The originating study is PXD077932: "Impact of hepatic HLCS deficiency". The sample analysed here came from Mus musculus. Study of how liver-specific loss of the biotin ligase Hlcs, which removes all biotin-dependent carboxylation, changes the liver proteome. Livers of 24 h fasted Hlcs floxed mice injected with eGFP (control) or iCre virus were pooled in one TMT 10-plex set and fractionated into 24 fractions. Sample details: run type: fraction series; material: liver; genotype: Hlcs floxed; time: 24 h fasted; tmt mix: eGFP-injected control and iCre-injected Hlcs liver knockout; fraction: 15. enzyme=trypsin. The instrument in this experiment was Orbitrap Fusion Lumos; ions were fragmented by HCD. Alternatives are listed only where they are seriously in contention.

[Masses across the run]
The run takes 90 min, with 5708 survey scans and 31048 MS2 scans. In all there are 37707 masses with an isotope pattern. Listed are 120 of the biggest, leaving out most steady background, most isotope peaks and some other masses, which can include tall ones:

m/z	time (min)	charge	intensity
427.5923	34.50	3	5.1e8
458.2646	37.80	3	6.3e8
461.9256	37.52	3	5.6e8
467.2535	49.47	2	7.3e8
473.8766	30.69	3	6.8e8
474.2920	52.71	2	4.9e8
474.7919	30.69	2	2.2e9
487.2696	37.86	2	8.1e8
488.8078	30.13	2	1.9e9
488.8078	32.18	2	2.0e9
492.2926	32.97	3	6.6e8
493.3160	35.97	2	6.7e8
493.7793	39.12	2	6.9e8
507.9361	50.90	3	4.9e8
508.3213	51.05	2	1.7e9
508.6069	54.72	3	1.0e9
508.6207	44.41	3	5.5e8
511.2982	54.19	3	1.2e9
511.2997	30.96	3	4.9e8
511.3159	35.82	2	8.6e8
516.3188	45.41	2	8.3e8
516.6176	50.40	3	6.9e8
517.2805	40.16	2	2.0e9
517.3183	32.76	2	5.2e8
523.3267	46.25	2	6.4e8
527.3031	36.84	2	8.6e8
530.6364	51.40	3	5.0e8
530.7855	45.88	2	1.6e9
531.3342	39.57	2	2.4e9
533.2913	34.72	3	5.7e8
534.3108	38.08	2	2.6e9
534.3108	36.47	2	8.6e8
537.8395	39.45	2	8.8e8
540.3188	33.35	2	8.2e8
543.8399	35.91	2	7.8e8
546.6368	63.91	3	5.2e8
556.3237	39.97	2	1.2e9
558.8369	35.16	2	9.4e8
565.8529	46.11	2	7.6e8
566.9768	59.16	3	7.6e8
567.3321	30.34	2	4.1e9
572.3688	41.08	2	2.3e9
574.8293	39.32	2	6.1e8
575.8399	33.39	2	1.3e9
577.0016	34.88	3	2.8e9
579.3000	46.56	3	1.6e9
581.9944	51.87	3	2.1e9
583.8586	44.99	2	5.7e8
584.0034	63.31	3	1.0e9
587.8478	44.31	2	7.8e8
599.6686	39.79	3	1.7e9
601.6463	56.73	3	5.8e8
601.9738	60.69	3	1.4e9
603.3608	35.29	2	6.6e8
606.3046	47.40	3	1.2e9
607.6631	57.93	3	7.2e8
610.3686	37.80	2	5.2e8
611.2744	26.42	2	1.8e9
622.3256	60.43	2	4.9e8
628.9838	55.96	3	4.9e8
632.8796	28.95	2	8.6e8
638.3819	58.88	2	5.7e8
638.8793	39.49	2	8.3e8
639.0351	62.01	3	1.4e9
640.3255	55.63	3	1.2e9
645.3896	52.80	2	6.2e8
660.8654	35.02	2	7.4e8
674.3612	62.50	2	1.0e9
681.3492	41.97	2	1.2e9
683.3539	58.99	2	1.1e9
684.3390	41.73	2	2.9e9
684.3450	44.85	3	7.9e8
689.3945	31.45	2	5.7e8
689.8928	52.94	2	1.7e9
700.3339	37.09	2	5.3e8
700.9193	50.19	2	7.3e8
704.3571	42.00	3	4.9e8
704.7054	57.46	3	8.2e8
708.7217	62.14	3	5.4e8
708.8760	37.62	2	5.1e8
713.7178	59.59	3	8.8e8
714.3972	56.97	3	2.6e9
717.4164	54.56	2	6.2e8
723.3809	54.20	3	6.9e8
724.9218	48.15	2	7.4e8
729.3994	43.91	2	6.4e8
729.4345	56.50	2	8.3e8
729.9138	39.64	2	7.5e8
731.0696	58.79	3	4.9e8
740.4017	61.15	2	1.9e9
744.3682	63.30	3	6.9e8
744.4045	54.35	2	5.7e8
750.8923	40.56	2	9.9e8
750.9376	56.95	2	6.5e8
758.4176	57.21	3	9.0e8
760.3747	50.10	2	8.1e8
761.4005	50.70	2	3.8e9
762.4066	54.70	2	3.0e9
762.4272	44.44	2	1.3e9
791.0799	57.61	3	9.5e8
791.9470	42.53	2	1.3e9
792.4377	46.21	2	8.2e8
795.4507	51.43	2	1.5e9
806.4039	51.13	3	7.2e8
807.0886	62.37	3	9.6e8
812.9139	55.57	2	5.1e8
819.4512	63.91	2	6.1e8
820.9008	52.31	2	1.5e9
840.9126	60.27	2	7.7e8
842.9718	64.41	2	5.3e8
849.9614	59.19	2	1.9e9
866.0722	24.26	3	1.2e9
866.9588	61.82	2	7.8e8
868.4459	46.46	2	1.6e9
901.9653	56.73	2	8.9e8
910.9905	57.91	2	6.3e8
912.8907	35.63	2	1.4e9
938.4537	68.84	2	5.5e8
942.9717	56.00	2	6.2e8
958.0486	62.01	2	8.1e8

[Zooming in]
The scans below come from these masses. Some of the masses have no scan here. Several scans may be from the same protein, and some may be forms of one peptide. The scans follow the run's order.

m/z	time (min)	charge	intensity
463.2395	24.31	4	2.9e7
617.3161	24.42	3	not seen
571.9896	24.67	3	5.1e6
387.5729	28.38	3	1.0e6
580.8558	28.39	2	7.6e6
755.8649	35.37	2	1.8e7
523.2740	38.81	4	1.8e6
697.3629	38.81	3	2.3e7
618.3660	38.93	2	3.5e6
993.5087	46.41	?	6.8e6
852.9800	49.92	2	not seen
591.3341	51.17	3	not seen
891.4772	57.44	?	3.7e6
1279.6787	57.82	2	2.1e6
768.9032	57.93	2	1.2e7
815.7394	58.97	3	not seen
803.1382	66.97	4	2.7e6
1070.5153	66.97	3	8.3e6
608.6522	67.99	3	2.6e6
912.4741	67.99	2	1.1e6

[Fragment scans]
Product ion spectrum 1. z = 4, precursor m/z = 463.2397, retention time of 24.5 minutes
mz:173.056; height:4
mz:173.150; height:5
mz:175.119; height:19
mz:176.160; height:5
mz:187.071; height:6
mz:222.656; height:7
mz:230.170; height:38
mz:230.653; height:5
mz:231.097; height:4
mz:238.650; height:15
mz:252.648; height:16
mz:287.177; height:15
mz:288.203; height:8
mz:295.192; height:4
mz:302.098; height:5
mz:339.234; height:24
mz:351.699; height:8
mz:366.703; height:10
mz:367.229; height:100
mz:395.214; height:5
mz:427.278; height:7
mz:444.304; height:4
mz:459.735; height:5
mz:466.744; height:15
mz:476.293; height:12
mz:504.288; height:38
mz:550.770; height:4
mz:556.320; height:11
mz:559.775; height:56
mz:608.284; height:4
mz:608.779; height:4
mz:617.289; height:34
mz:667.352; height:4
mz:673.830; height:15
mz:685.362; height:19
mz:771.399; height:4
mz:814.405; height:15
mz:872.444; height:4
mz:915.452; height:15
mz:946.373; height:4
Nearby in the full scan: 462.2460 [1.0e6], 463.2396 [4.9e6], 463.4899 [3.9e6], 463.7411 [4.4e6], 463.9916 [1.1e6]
Peak annotations: 173.056 int DG; 175.119 y1; 187.071 int GE; 222.656 y3++; 230.170 intact tag; 231.097 int ET; 252.648 b2++; 287.177 y4++; 288.203 y2; 302.098 int DGE; 339.234 a1; 351.699 y5++; 366.703 b4++; 367.229 b1; 395.214 b5++; 427.278 y3-NH3; 444.304 y3; 459.735 b6++; 466.744 y7++; 476.293 a2; 504.288 b2; 550.770 y9-H2O++; 556.320 y4-NH3; 559.775 y9++; 608.284 y10-H2O++; 608.779 y10-NH3++; 617.289 y10++; 673.830 y11++; 685.362 y5-NH3; 814.405 y6-NH3; 915.452 y7-NH3
Top candidate: [+229.1629]-HHLDGETEEERIR (prob. 0.99)
From: Glutathione S-transferase Mu 1 (Gstm1, P10649)

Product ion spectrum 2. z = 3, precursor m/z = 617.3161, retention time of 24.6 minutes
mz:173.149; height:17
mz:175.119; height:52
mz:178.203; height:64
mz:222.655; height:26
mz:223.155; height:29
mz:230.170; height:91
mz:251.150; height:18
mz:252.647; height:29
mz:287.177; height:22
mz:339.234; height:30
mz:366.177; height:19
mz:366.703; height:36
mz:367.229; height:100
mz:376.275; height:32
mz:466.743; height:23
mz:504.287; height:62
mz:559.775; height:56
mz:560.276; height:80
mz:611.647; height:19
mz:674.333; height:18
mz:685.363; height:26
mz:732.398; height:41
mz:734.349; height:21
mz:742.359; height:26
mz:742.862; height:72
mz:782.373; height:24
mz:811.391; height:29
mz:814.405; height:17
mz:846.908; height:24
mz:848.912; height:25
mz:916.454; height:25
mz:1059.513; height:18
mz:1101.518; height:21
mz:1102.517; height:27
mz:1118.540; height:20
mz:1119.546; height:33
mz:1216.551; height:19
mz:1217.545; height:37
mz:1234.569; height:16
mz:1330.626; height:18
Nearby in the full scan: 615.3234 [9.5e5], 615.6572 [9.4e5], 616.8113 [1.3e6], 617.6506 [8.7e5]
Same neutral mass as scan 1, at another charge and at about the same time. Shared peaks include that scan's b2, b2++, b4++, y1, y3++, y4++, y7++ and y9++.
Peak annotations: 175.119 y1; 222.655 y3++; 223.155 int HL-CO; 230.170 intact tag; 251.150 int HL; 252.647 b2++; 287.177 y4++; 339.234 a1; 366.177 int HLD; 366.703 b4++; 367.229 b1; 466.743 y7++; 504.287 b2; 559.775 y9++; 611.647 precursor-NH3+++; 685.363 y5-NH3; 732.398 b4; 742.359 y12++; 814.405 y6-NH3; 1101.518 y9-NH3; 1102.517 y9-NH3 M+1; 1118.540 y9; 1216.551 y10-NH3
Top candidate: [+229.1629]-HHLDGETEEERIR (prob. 0.99)
From: Glutathione S-transferase Mu 1 (Gstm1, P10649)

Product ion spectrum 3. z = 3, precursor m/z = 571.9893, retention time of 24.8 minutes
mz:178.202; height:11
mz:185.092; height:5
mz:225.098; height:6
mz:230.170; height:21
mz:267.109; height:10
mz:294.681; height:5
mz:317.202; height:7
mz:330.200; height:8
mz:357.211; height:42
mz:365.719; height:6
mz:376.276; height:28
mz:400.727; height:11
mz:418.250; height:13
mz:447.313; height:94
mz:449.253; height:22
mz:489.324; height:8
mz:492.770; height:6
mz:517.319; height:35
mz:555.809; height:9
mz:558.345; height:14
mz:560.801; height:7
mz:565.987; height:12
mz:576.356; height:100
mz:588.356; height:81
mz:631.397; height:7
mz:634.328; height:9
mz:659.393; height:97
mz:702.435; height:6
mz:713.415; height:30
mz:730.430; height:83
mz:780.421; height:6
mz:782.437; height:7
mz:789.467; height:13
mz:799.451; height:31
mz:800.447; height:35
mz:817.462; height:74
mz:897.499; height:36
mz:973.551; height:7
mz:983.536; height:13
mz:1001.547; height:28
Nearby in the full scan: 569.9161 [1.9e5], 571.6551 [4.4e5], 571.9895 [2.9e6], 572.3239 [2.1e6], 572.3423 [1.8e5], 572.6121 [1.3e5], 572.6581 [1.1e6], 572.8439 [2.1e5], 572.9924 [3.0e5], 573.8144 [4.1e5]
Peak annotations: 185.092 int SP; 225.098 int SH; 230.170 intact tag; 267.109 int HE; 317.202 b1; 357.211 y4++; 376.276 y1; 400.727 y5++; 418.250 b2; 447.313 y2; 449.253 y6++; 489.324 a3; 492.770 y7++; 517.319 b3; 558.345 y3-H2O; 560.801 b10-H2O++; 565.987 precursor-H2O+++; 576.356 y3; 588.356 b4; 631.397 a5; 634.328 b11++; 659.393 b5; 702.435 a6; 713.415 y4; 730.430 b6; 782.437 y5-H2O; 789.467 a7; 799.451 b7-H2O; 800.447 y5; 817.462 b7; 897.499 y6; 973.551 a9; 983.536 b9-H2O; 1001.547 b9
Top candidate: [+229.1629]-STVAAASPSHEAK[+229.1629] (prob. 0.99)
From: Acyl-CoA dehydrogenase family member 10 (Acad10, Q8K370)

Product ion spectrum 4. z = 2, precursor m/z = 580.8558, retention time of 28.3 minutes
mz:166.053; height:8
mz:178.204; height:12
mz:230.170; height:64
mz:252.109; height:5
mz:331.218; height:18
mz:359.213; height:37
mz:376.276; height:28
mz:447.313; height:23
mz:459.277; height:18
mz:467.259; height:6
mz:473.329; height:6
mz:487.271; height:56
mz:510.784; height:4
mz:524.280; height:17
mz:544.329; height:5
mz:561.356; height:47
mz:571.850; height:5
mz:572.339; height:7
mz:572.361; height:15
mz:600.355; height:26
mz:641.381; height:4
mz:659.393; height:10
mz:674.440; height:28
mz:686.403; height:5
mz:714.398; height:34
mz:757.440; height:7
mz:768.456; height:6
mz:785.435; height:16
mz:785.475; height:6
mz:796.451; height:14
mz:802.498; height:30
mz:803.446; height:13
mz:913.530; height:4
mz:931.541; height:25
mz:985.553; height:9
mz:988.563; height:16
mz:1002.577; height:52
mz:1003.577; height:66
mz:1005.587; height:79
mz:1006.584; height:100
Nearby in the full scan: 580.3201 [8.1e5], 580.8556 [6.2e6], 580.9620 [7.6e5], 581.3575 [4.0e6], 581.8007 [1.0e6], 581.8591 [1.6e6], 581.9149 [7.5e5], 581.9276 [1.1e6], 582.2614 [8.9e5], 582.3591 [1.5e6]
Peak annotations: 230.170 intact tag; 331.218 a1; 359.213 b1; 376.276 y1; 447.313 y2; 459.277 a2; 487.271 b2; 544.329 y4-NH3; 561.356 y4; 571.850 precursor-H2O++; 572.339 precursor-NH3++; 572.361 a3; 600.355 b3; 674.440 y5; 686.403 a5; 714.398 b5; 757.440 a6; 785.435 b6; 785.475 y6-NH3; 802.498 y6
Top candidate: [+229.1629]-EQLGGAK[+229.1629] (prob. 0.98)
From: Propionyl-CoA carboxylase beta chain, mitochondrial (Pccb, Q99MN9)

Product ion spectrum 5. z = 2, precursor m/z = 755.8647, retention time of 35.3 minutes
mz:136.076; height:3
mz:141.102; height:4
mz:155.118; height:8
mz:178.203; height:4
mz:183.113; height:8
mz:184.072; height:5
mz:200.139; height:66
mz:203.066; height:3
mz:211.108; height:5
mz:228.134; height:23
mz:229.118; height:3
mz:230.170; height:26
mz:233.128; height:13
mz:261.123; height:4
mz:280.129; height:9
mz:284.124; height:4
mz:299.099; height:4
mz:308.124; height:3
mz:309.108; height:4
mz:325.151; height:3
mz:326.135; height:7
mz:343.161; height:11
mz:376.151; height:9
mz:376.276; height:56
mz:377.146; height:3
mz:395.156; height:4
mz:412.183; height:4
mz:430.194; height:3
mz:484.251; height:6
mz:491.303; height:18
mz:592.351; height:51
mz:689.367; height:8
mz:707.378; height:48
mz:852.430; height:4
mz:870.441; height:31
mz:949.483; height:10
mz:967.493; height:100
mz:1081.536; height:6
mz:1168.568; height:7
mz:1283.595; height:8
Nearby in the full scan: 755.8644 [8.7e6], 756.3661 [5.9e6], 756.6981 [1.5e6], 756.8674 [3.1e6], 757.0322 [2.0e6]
Peak annotations: 136.076 imm. Y; 200.139 a2; 203.066 int DS; 211.108 b2-NH3; 228.134 b2; 229.118 int ID; 230.170 intact tag; 233.128 int PY-CO; 261.123 int PY; 325.151 b3-H2O; 326.135 b3-NH3; 343.161 b3; 376.151 int PYD; 376.276 y1; 412.183 b4-H2O; 430.194 b4; 484.251 y6++; 491.303 y2; 592.351 y3; 689.367 y4-H2O; 707.378 y4; 852.430 y5-H2O; 870.441 y5; 949.483 y6-H2O; 967.493 y6; 1081.536 y7; 1168.568 y8; 1283.595 y9
Top candidate: NIDSNPYDTDK[+229.1629] (prob. 0.99)
From: Vesicle-fusing ATPase (Nsf, P46460)

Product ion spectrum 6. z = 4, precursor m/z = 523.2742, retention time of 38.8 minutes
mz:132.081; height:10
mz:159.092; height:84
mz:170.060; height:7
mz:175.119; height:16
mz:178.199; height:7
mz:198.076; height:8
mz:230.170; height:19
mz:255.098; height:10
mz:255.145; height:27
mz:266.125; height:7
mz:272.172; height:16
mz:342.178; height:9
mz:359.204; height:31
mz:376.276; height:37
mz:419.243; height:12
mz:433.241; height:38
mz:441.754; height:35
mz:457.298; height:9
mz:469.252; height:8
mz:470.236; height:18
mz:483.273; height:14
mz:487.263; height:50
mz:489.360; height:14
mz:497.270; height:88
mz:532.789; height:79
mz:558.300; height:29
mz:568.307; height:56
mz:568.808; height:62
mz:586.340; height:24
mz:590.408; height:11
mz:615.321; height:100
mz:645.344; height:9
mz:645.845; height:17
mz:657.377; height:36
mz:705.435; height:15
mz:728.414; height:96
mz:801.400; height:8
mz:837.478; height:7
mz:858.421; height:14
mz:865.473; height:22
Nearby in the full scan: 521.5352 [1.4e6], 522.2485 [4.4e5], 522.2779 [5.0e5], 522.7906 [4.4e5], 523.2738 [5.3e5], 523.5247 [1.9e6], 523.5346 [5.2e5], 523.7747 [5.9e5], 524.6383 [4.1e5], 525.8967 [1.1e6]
Peak annotations: 159.092 imm. W; 175.119 y1; 230.170 intact tag; 255.145 y2-NH3; 266.125 int HQ; 272.172 y2; 342.178 y3-NH3; 359.204 y3; 433.241 b7++; 457.298 b3; 469.252 y4-H2O; 470.236 y4-NH3; 487.263 y4; 497.270 b8++; 532.789 b9++; 558.300 y5; 568.307 b10++; 568.808 b10++ M+1; 586.340 b4; 615.321 y6; 645.344 b12++; 657.377 b5; 728.414 b6; 801.400 y7; 837.478 a7; 858.421 y8; 865.473 b7
Top candidate: [+229.1629]-GAVEAAHQAAPGWGAQSPR (prob. 0.99)
From: Aldehyde dehydrogenase family 16 member A1 (Aldh16a1, Q571I9)

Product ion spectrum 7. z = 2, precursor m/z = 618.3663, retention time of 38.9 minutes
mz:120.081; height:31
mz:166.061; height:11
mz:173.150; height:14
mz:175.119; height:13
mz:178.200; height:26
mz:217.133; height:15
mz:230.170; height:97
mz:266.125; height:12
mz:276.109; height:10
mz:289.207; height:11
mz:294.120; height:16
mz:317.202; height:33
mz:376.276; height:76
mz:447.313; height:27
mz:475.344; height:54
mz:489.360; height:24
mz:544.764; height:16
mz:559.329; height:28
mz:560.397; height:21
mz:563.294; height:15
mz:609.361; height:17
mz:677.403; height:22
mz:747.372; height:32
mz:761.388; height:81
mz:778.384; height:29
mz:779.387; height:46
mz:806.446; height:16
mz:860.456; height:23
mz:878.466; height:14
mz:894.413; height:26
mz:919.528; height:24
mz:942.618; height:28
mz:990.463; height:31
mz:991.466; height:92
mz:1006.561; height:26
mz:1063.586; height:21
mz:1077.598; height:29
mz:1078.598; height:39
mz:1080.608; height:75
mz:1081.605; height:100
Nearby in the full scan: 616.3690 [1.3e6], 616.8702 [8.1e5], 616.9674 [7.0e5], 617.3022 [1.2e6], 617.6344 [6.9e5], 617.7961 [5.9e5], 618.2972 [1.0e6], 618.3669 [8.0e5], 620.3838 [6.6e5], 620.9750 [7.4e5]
Peak annotations: 230.170 intact tag; 289.207 a1; 317.202 b1; 376.276 y1; 475.344 y2; 559.329 b3; 609.361 precursor-H2O++; 677.403 y4; 761.388 b5; 806.446 y5; 860.456 b6; 919.528 y6
Top candidate: [+229.1629]-SLESDVK[+229.1629] (prob. 0.99)
From: Annexin A13 (Anxa13, Q99JG3)

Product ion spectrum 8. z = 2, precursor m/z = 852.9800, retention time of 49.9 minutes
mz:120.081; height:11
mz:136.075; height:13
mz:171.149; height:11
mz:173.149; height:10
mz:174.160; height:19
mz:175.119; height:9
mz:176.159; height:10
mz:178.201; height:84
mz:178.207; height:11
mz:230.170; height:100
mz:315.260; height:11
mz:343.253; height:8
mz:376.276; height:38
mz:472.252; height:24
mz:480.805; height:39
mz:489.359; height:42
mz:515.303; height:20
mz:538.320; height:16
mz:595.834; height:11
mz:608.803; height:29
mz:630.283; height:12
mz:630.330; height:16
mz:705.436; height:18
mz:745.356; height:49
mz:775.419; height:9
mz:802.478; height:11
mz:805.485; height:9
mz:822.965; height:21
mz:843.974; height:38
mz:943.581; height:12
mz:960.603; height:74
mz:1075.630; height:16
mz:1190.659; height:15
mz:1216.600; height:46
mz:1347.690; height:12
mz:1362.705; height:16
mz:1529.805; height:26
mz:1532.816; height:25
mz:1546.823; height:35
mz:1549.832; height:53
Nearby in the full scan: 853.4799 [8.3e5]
Peak annotations: 230.170 intact tag; 315.260 a1; 343.253 b1; 376.276 y1; 472.252 int DVRT; 480.805 y6++; 489.359 y2; 515.303 b3; 538.320 y7++; 595.834 y8++; 608.803 b9++; 630.330 b4; 705.436 y4; 745.356 b5; 843.974 precursor-H2O++; 943.581 y6-NH3; 960.603 y6; 1075.630 y7; 1190.659 y8; 1216.600 b9; 1362.705 y10
Top candidate: [+229.1629]-LGDDDVRTDLK[+229.1629] (prob. 0.99)
From: Caprin-1 (Caprin1, Q60865)

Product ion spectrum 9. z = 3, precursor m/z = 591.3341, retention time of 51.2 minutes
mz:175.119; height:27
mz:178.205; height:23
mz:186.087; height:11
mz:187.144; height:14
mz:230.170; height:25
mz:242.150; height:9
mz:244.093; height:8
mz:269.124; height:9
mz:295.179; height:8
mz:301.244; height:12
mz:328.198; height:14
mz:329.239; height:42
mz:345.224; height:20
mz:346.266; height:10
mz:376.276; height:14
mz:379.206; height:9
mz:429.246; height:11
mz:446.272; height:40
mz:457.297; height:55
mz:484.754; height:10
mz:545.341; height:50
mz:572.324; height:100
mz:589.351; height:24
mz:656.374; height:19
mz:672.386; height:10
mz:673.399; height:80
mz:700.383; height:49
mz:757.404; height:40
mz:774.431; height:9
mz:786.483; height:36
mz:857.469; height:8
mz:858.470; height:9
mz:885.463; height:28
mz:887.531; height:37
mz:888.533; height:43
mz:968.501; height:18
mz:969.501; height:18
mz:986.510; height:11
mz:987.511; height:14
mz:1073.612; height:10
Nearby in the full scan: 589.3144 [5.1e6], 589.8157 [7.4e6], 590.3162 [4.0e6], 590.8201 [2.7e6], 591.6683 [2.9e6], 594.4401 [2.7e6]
Peak annotations: 175.119 y1; 186.087 int QG; 230.170 intact tag; 242.150 int LQ; 244.093 int QD; 301.244 a1; 328.198 y3-NH3; 329.239 b1; 345.224 y3; 429.246 y4-NH3; 446.272 y4; 457.297 b2; 545.341 y5; 572.324 b3; 656.374 y6-NH3; 672.386 a4; 673.399 y6; 700.383 b4; 757.404 b5; 786.483 y7; 857.469 a6; 858.470 a6 M+1; 885.463 b6; 887.531 y8; 968.501 b7-H2O; 969.501 b7-H2O M+1; 986.510 b7
Top candidate: [+229.1629]-VQDQGQTLQVTGLR (prob. 0.99)
From: Aldehyde dehydrogenase family 16 member A1 (Aldh16a1, Q571I9)

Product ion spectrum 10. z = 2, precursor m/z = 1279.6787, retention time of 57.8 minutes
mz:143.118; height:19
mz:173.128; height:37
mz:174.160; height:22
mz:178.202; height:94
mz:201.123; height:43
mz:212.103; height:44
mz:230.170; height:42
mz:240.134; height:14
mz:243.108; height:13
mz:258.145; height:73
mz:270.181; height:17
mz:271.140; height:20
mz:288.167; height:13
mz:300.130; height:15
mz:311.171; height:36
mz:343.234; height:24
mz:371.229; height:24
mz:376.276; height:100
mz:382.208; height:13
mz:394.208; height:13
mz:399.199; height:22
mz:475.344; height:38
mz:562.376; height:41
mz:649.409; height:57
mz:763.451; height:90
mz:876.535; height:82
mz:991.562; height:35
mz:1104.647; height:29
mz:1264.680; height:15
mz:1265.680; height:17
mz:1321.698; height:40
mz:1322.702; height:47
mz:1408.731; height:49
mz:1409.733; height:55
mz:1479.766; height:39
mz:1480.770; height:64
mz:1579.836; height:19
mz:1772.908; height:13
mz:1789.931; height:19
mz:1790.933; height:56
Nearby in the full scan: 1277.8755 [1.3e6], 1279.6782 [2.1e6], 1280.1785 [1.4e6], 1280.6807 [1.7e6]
Peak annotations: 173.128 a2; 201.123 b2; 212.103 int PN; 230.170 intact tag; 240.134 b3-H2O; 243.108 int NQ; 258.145 b3; 270.181 int VGI; 271.140 int VGN; 300.130 int GNQ; 311.171 int PNV; 343.234 a4; 371.229 b4; 376.276 y1; 382.208 int PNVA; 399.199 int VGNQ; 475.344 y2; 562.376 y3; 649.409 y4; 763.451 y5; 876.535 y6; 991.562 y7; 1104.647 y8; 1264.680 y9; 1265.680 y9 M+1; 1321.698 y10; 1322.702 y10 M+1; 1408.731 y11; 1409.733 y11 M+1; 1479.766 y12; 1480.770 y12 M+1; 1772.908 y15-NH3; 1789.931 y15
Top candidate: TVGIVGNQPNVASGC[+57.0215]LDINSSVK[+229.1629] (prob. 0.99)
From: Propionyl-CoA carboxylase beta chain, mitochondrial (Pccb, Q99MN9)

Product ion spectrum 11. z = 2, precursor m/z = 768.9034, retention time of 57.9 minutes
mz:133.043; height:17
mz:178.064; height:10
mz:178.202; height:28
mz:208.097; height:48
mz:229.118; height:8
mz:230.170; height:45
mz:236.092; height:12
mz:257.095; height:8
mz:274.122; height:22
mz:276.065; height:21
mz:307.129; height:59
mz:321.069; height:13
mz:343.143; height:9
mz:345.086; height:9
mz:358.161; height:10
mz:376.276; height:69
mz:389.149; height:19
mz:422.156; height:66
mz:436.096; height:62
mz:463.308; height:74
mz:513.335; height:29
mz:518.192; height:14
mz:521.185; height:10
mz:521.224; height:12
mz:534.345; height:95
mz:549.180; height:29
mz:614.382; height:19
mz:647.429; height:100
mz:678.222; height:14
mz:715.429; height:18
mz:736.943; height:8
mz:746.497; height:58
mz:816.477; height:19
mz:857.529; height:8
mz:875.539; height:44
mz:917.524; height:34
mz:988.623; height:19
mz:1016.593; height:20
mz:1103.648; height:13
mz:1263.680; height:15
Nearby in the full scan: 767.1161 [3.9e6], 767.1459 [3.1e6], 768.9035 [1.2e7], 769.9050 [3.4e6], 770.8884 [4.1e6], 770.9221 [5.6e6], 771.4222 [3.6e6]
Peak annotations: 133.043 imm. C(cam); 229.118 int DL; 230.170 intact tag; 274.122 b2; 276.065 int C[+57.0215]D; 321.069 int C[+57.0215]C[+57.0215]; 358.161 int DLE; 376.276 y1; 389.149 int C[+57.0215]DL; 436.096 int C[+57.0215]C[+57.0215]D; 463.308 y2; 518.192 int C[+57.0215]DLE; 521.185 a4; 534.345 y3; 549.180 b4; 647.429 y4; 746.497 y5; 857.529 y6-H2O; 875.539 y6; 988.623 y7; 1103.648 y8; 1263.680 y9
Top candidate: IC[+57.0215]C[+57.0215]DLEVLASK[+229.1629] (prob. 0.99)
From: Propionyl-CoA carboxylase beta chain, mitochondrial (Pccb, Q99MN9)

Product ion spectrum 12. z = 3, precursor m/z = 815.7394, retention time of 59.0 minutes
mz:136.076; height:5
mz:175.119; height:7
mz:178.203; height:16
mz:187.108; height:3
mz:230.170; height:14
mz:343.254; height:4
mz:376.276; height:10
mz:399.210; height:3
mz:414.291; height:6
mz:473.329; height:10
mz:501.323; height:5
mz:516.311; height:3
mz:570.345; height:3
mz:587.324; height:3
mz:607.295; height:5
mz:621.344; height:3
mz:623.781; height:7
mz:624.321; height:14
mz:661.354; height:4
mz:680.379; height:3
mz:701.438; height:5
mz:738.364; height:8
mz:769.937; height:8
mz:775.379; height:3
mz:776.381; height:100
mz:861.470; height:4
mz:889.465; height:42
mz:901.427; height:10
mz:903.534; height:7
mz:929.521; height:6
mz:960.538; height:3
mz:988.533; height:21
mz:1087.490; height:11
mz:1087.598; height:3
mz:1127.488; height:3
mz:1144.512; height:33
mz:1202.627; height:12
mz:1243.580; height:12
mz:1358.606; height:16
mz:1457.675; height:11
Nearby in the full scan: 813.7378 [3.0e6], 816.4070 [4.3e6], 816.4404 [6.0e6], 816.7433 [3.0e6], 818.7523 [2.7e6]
Peak annotations: 136.076 imm. Y; 175.119 y1; 230.170 intact tag; 343.254 b1; 399.210 y3; 414.291 b2; 473.329 a3; 501.323 b3; 607.295 y5-NH3; 624.321 y5; 661.354 b4; 738.364 y6; 776.381 b5; 861.470 a6; 889.465 b6; 901.427 y7; 960.538 a7; 988.533 b7; 1087.490 y9; 1087.598 b8; 1127.488 y10-NH3; 1144.512 y10; 1202.627 b9; 1243.580 y11; 1358.606 y12; 1457.675 y13
Top candidate: [+229.1629]-LASC[+57.0215]DIVVDVGGEYNPQSHR (prob. 0.99)
From: MYG1 exonuclease (Myg1, Q9JK81)

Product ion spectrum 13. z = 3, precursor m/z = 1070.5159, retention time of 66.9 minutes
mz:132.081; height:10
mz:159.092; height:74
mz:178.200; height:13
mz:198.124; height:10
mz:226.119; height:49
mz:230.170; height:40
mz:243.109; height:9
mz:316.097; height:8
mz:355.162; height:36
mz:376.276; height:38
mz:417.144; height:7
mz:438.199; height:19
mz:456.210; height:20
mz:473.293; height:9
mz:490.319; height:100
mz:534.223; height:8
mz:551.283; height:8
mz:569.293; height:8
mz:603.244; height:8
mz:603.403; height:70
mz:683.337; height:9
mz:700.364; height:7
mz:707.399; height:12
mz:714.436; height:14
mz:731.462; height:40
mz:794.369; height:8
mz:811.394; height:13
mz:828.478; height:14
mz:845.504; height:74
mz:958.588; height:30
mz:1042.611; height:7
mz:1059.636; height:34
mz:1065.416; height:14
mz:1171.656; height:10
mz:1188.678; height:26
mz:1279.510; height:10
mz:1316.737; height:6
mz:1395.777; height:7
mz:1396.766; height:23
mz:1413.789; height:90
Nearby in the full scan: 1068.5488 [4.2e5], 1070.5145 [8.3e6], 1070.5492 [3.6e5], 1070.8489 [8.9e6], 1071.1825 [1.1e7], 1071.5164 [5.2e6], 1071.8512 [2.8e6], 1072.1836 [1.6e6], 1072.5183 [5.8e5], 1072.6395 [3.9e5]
Peak annotations: 159.092 imm. W; 198.124 int PQ-CO; 226.119 int PQ; 230.170 intact tag; 243.109 int QN; 355.162 int PQE; 376.276 y1; 456.210 int PQET; 473.293 y2-NH3; 490.319 y2; 534.223 b5; 569.293 int PQETL; 603.244 b6-H2O; 603.403 y3; 683.337 int PQETLN; 707.399 y10++; 714.436 y4-NH3; 731.462 y4; 828.478 y5-NH3; 845.504 y5; 958.588 y6; 1042.611 y7-NH3; 1059.636 y7; 1065.416 b10; 1171.656 y8-NH3; 1188.678 y8; 1279.510 b12; 1316.737 y9; 1395.777 y10-H2O; 1396.766 y10-NH3; 1413.789 y10
Top candidate: VEM[+15.9949]GTSSQNDVDMSWIPQETLNQINK[+229.1629] (prob. 0.99)
From: Translocon-associated protein subunit alpha (Ssr1, Q9CY50)

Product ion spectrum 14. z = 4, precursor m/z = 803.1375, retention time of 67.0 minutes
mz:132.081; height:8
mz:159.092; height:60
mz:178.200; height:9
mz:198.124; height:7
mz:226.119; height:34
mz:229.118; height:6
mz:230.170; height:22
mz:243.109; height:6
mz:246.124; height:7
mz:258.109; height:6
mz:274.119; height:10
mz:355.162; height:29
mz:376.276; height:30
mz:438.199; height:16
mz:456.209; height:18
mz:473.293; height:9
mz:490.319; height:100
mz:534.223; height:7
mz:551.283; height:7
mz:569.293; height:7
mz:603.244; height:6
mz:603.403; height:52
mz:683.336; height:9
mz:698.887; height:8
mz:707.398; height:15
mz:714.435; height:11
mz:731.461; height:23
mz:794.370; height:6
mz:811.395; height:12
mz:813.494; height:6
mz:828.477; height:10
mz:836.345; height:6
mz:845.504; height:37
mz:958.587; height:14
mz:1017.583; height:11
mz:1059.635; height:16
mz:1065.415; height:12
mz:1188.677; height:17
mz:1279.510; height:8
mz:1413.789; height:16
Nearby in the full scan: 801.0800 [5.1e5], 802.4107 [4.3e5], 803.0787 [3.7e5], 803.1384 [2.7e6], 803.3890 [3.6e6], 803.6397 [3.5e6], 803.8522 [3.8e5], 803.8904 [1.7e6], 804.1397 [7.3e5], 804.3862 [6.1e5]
Same neutral mass as scan 13, at another charge and at about the same time. Shared peaks include that scan's y3, y4, y5, y6, y7, y8, y10 and y10++.
Peak annotations: 159.092 imm. W; 198.124 int PQ-CO; 226.119 int PQ; 229.118 b2; 230.170 intact tag; 243.109 int QN; 246.124 int SW-CO; 258.109 int QE; 274.119 int SW; 355.162 int PQE; 376.276 y1; 456.209 int PQET; 473.293 y2-NH3; 490.319 y2; 534.223 b5; 569.293 int PQETL; 603.244 b6-H2O; 603.403 y3; 683.336 int PQETLN; 698.887 y10-NH3++; 707.398 y10++; 714.435 y4-NH3; 731.461 y4; 828.477 y5-NH3; 836.345 b8; 845.504 y5; 958.587 y6; 1059.635 y7; 1065.415 b10; 1188.677 y8; 1279.510 b12; 1413.789 y10
Top candidate: VEM[+15.9949]GTSSQNDVDMSWIPQETLNQINK[+229.1629] (prob. 0.99)
From: Translocon-associated protein subunit alpha (Ssr1, Q9CY50)

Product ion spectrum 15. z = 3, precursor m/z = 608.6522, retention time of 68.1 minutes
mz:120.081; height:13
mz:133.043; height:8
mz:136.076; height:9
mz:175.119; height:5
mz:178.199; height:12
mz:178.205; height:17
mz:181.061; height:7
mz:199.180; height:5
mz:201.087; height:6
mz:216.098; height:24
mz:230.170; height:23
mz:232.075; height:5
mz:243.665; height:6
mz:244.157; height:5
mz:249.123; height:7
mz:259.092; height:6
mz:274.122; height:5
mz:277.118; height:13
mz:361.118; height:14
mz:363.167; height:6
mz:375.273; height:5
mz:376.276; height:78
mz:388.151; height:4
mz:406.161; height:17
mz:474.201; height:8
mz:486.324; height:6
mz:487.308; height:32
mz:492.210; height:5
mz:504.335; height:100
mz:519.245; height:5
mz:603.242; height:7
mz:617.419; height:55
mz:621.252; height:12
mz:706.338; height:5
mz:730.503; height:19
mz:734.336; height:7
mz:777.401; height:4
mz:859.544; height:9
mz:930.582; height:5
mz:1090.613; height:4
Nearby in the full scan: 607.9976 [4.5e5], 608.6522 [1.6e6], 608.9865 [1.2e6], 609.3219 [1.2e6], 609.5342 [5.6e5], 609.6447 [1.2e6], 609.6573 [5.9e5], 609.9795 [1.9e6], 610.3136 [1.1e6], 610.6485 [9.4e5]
Peak annotations: 120.081 imm. F; 133.043 imm. C(cam); 201.087 int AE; 216.098 b2; 230.170 intact tag; 232.075 int C[+57.0215]A; 244.157 y2-NH3++; 249.123 int FE-CO; 259.092 int EE; 274.122 int LC[+57.0215]; 277.118 int FE; 361.118 int C[+57.0215]AE; 363.167 b3; 376.276 y1; 388.151 int FEE-H2O; 406.161 int FEE; 474.201 b4-H2O; 486.324 y2-H2O; 487.308 y2-NH3; 492.210 b4; 504.335 y2; 519.245 int FEEL; 603.242 b5-H2O; 617.419 y3; 621.252 b5; 706.338 a6; 730.503 y4; 734.336 b6; 859.544 y5; 930.582 y6; 1090.613 y7
Top candidate: SQFEELC[+57.0215]AELLQK[+229.1629] (prob. 0.99)
From: Heat shock protein 105 kDa (Hsph1, Q61699)

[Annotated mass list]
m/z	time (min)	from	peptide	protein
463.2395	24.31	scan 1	[+229.1629]-HHLDGETEEERIR	Gstm1
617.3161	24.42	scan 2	[+229.1629]-HHLDGETEEERIR	Gstm1
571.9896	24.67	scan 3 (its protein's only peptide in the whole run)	[+229.1629]-STVAAASPSHEAK[+229.1629]	Acad10 (rests on one peptide)
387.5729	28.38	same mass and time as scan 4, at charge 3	[+229.1629]-EQLGGAK[+229.1629]	Pccb
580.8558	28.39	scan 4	[+229.1629]-EQLGGAK[+229.1629]	Pccb
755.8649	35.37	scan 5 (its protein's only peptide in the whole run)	NIDSNPYDTDK[+229.1629]	Nsf (rests on one peptide)
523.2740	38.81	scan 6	[+229.1629]-GAVEAAHQAAPGWGAQSPR	Aldh16a1
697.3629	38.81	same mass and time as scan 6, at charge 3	[+229.1629]-GAVEAAHQAAPGWGAQSPR	Aldh16a1
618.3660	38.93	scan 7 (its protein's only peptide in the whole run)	[+229.1629]-SLESDVK[+229.1629]	Anxa13 (rests on one peptide)
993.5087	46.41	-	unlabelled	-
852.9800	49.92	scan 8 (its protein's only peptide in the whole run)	[+229.1629]-LGDDDVRTDLK[+229.1629]	Caprin1 (rests on one peptide)
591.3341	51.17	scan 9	[+229.1629]-VQDQGQTLQVTGLR	Aldh16a1
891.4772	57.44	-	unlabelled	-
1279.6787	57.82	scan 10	TVGIVGNQPNVASGC[+57.0215]LDINSSVK[+229.1629]	Pccb
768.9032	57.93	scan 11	IC[+57.0215]C[+57.0215]DLEVLASK[+229.1629]	Pccb
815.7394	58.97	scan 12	[+229.1629]-LASC[+57.0215]DIVVDVGGEYNPQSHR	Myg1
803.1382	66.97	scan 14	VEM[+15.9949]GTSSQNDVDMSWIPQETLNQINK[+229.1629]	Ssr1
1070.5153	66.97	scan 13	VEM[+15.9949]GTSSQNDVDMSWIPQETLNQINK[+229.1629]	Ssr1
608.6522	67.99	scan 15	SQFEELC[+57.0215]AELLQK[+229.1629]	Hsph1
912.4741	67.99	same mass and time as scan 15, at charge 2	SQFEELC[+57.0215]AELLQK[+229.1629]	Hsph1

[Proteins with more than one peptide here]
- Scans 4, 10 and 11: 3 peptides of Propionyl-CoA carboxylase beta chain, mitochondrial (Pccb, Q99MN9). These scans cover residues 244-250, 353-375 and 517-527 of its 541 residues.
- Scans 6 and 9: 2 peptides of Aldehyde dehydrogenase family 16 member A1 (Aldh16a1, Q571I9). These scans cover residues 568-586 and 638-651 of its 802 residues.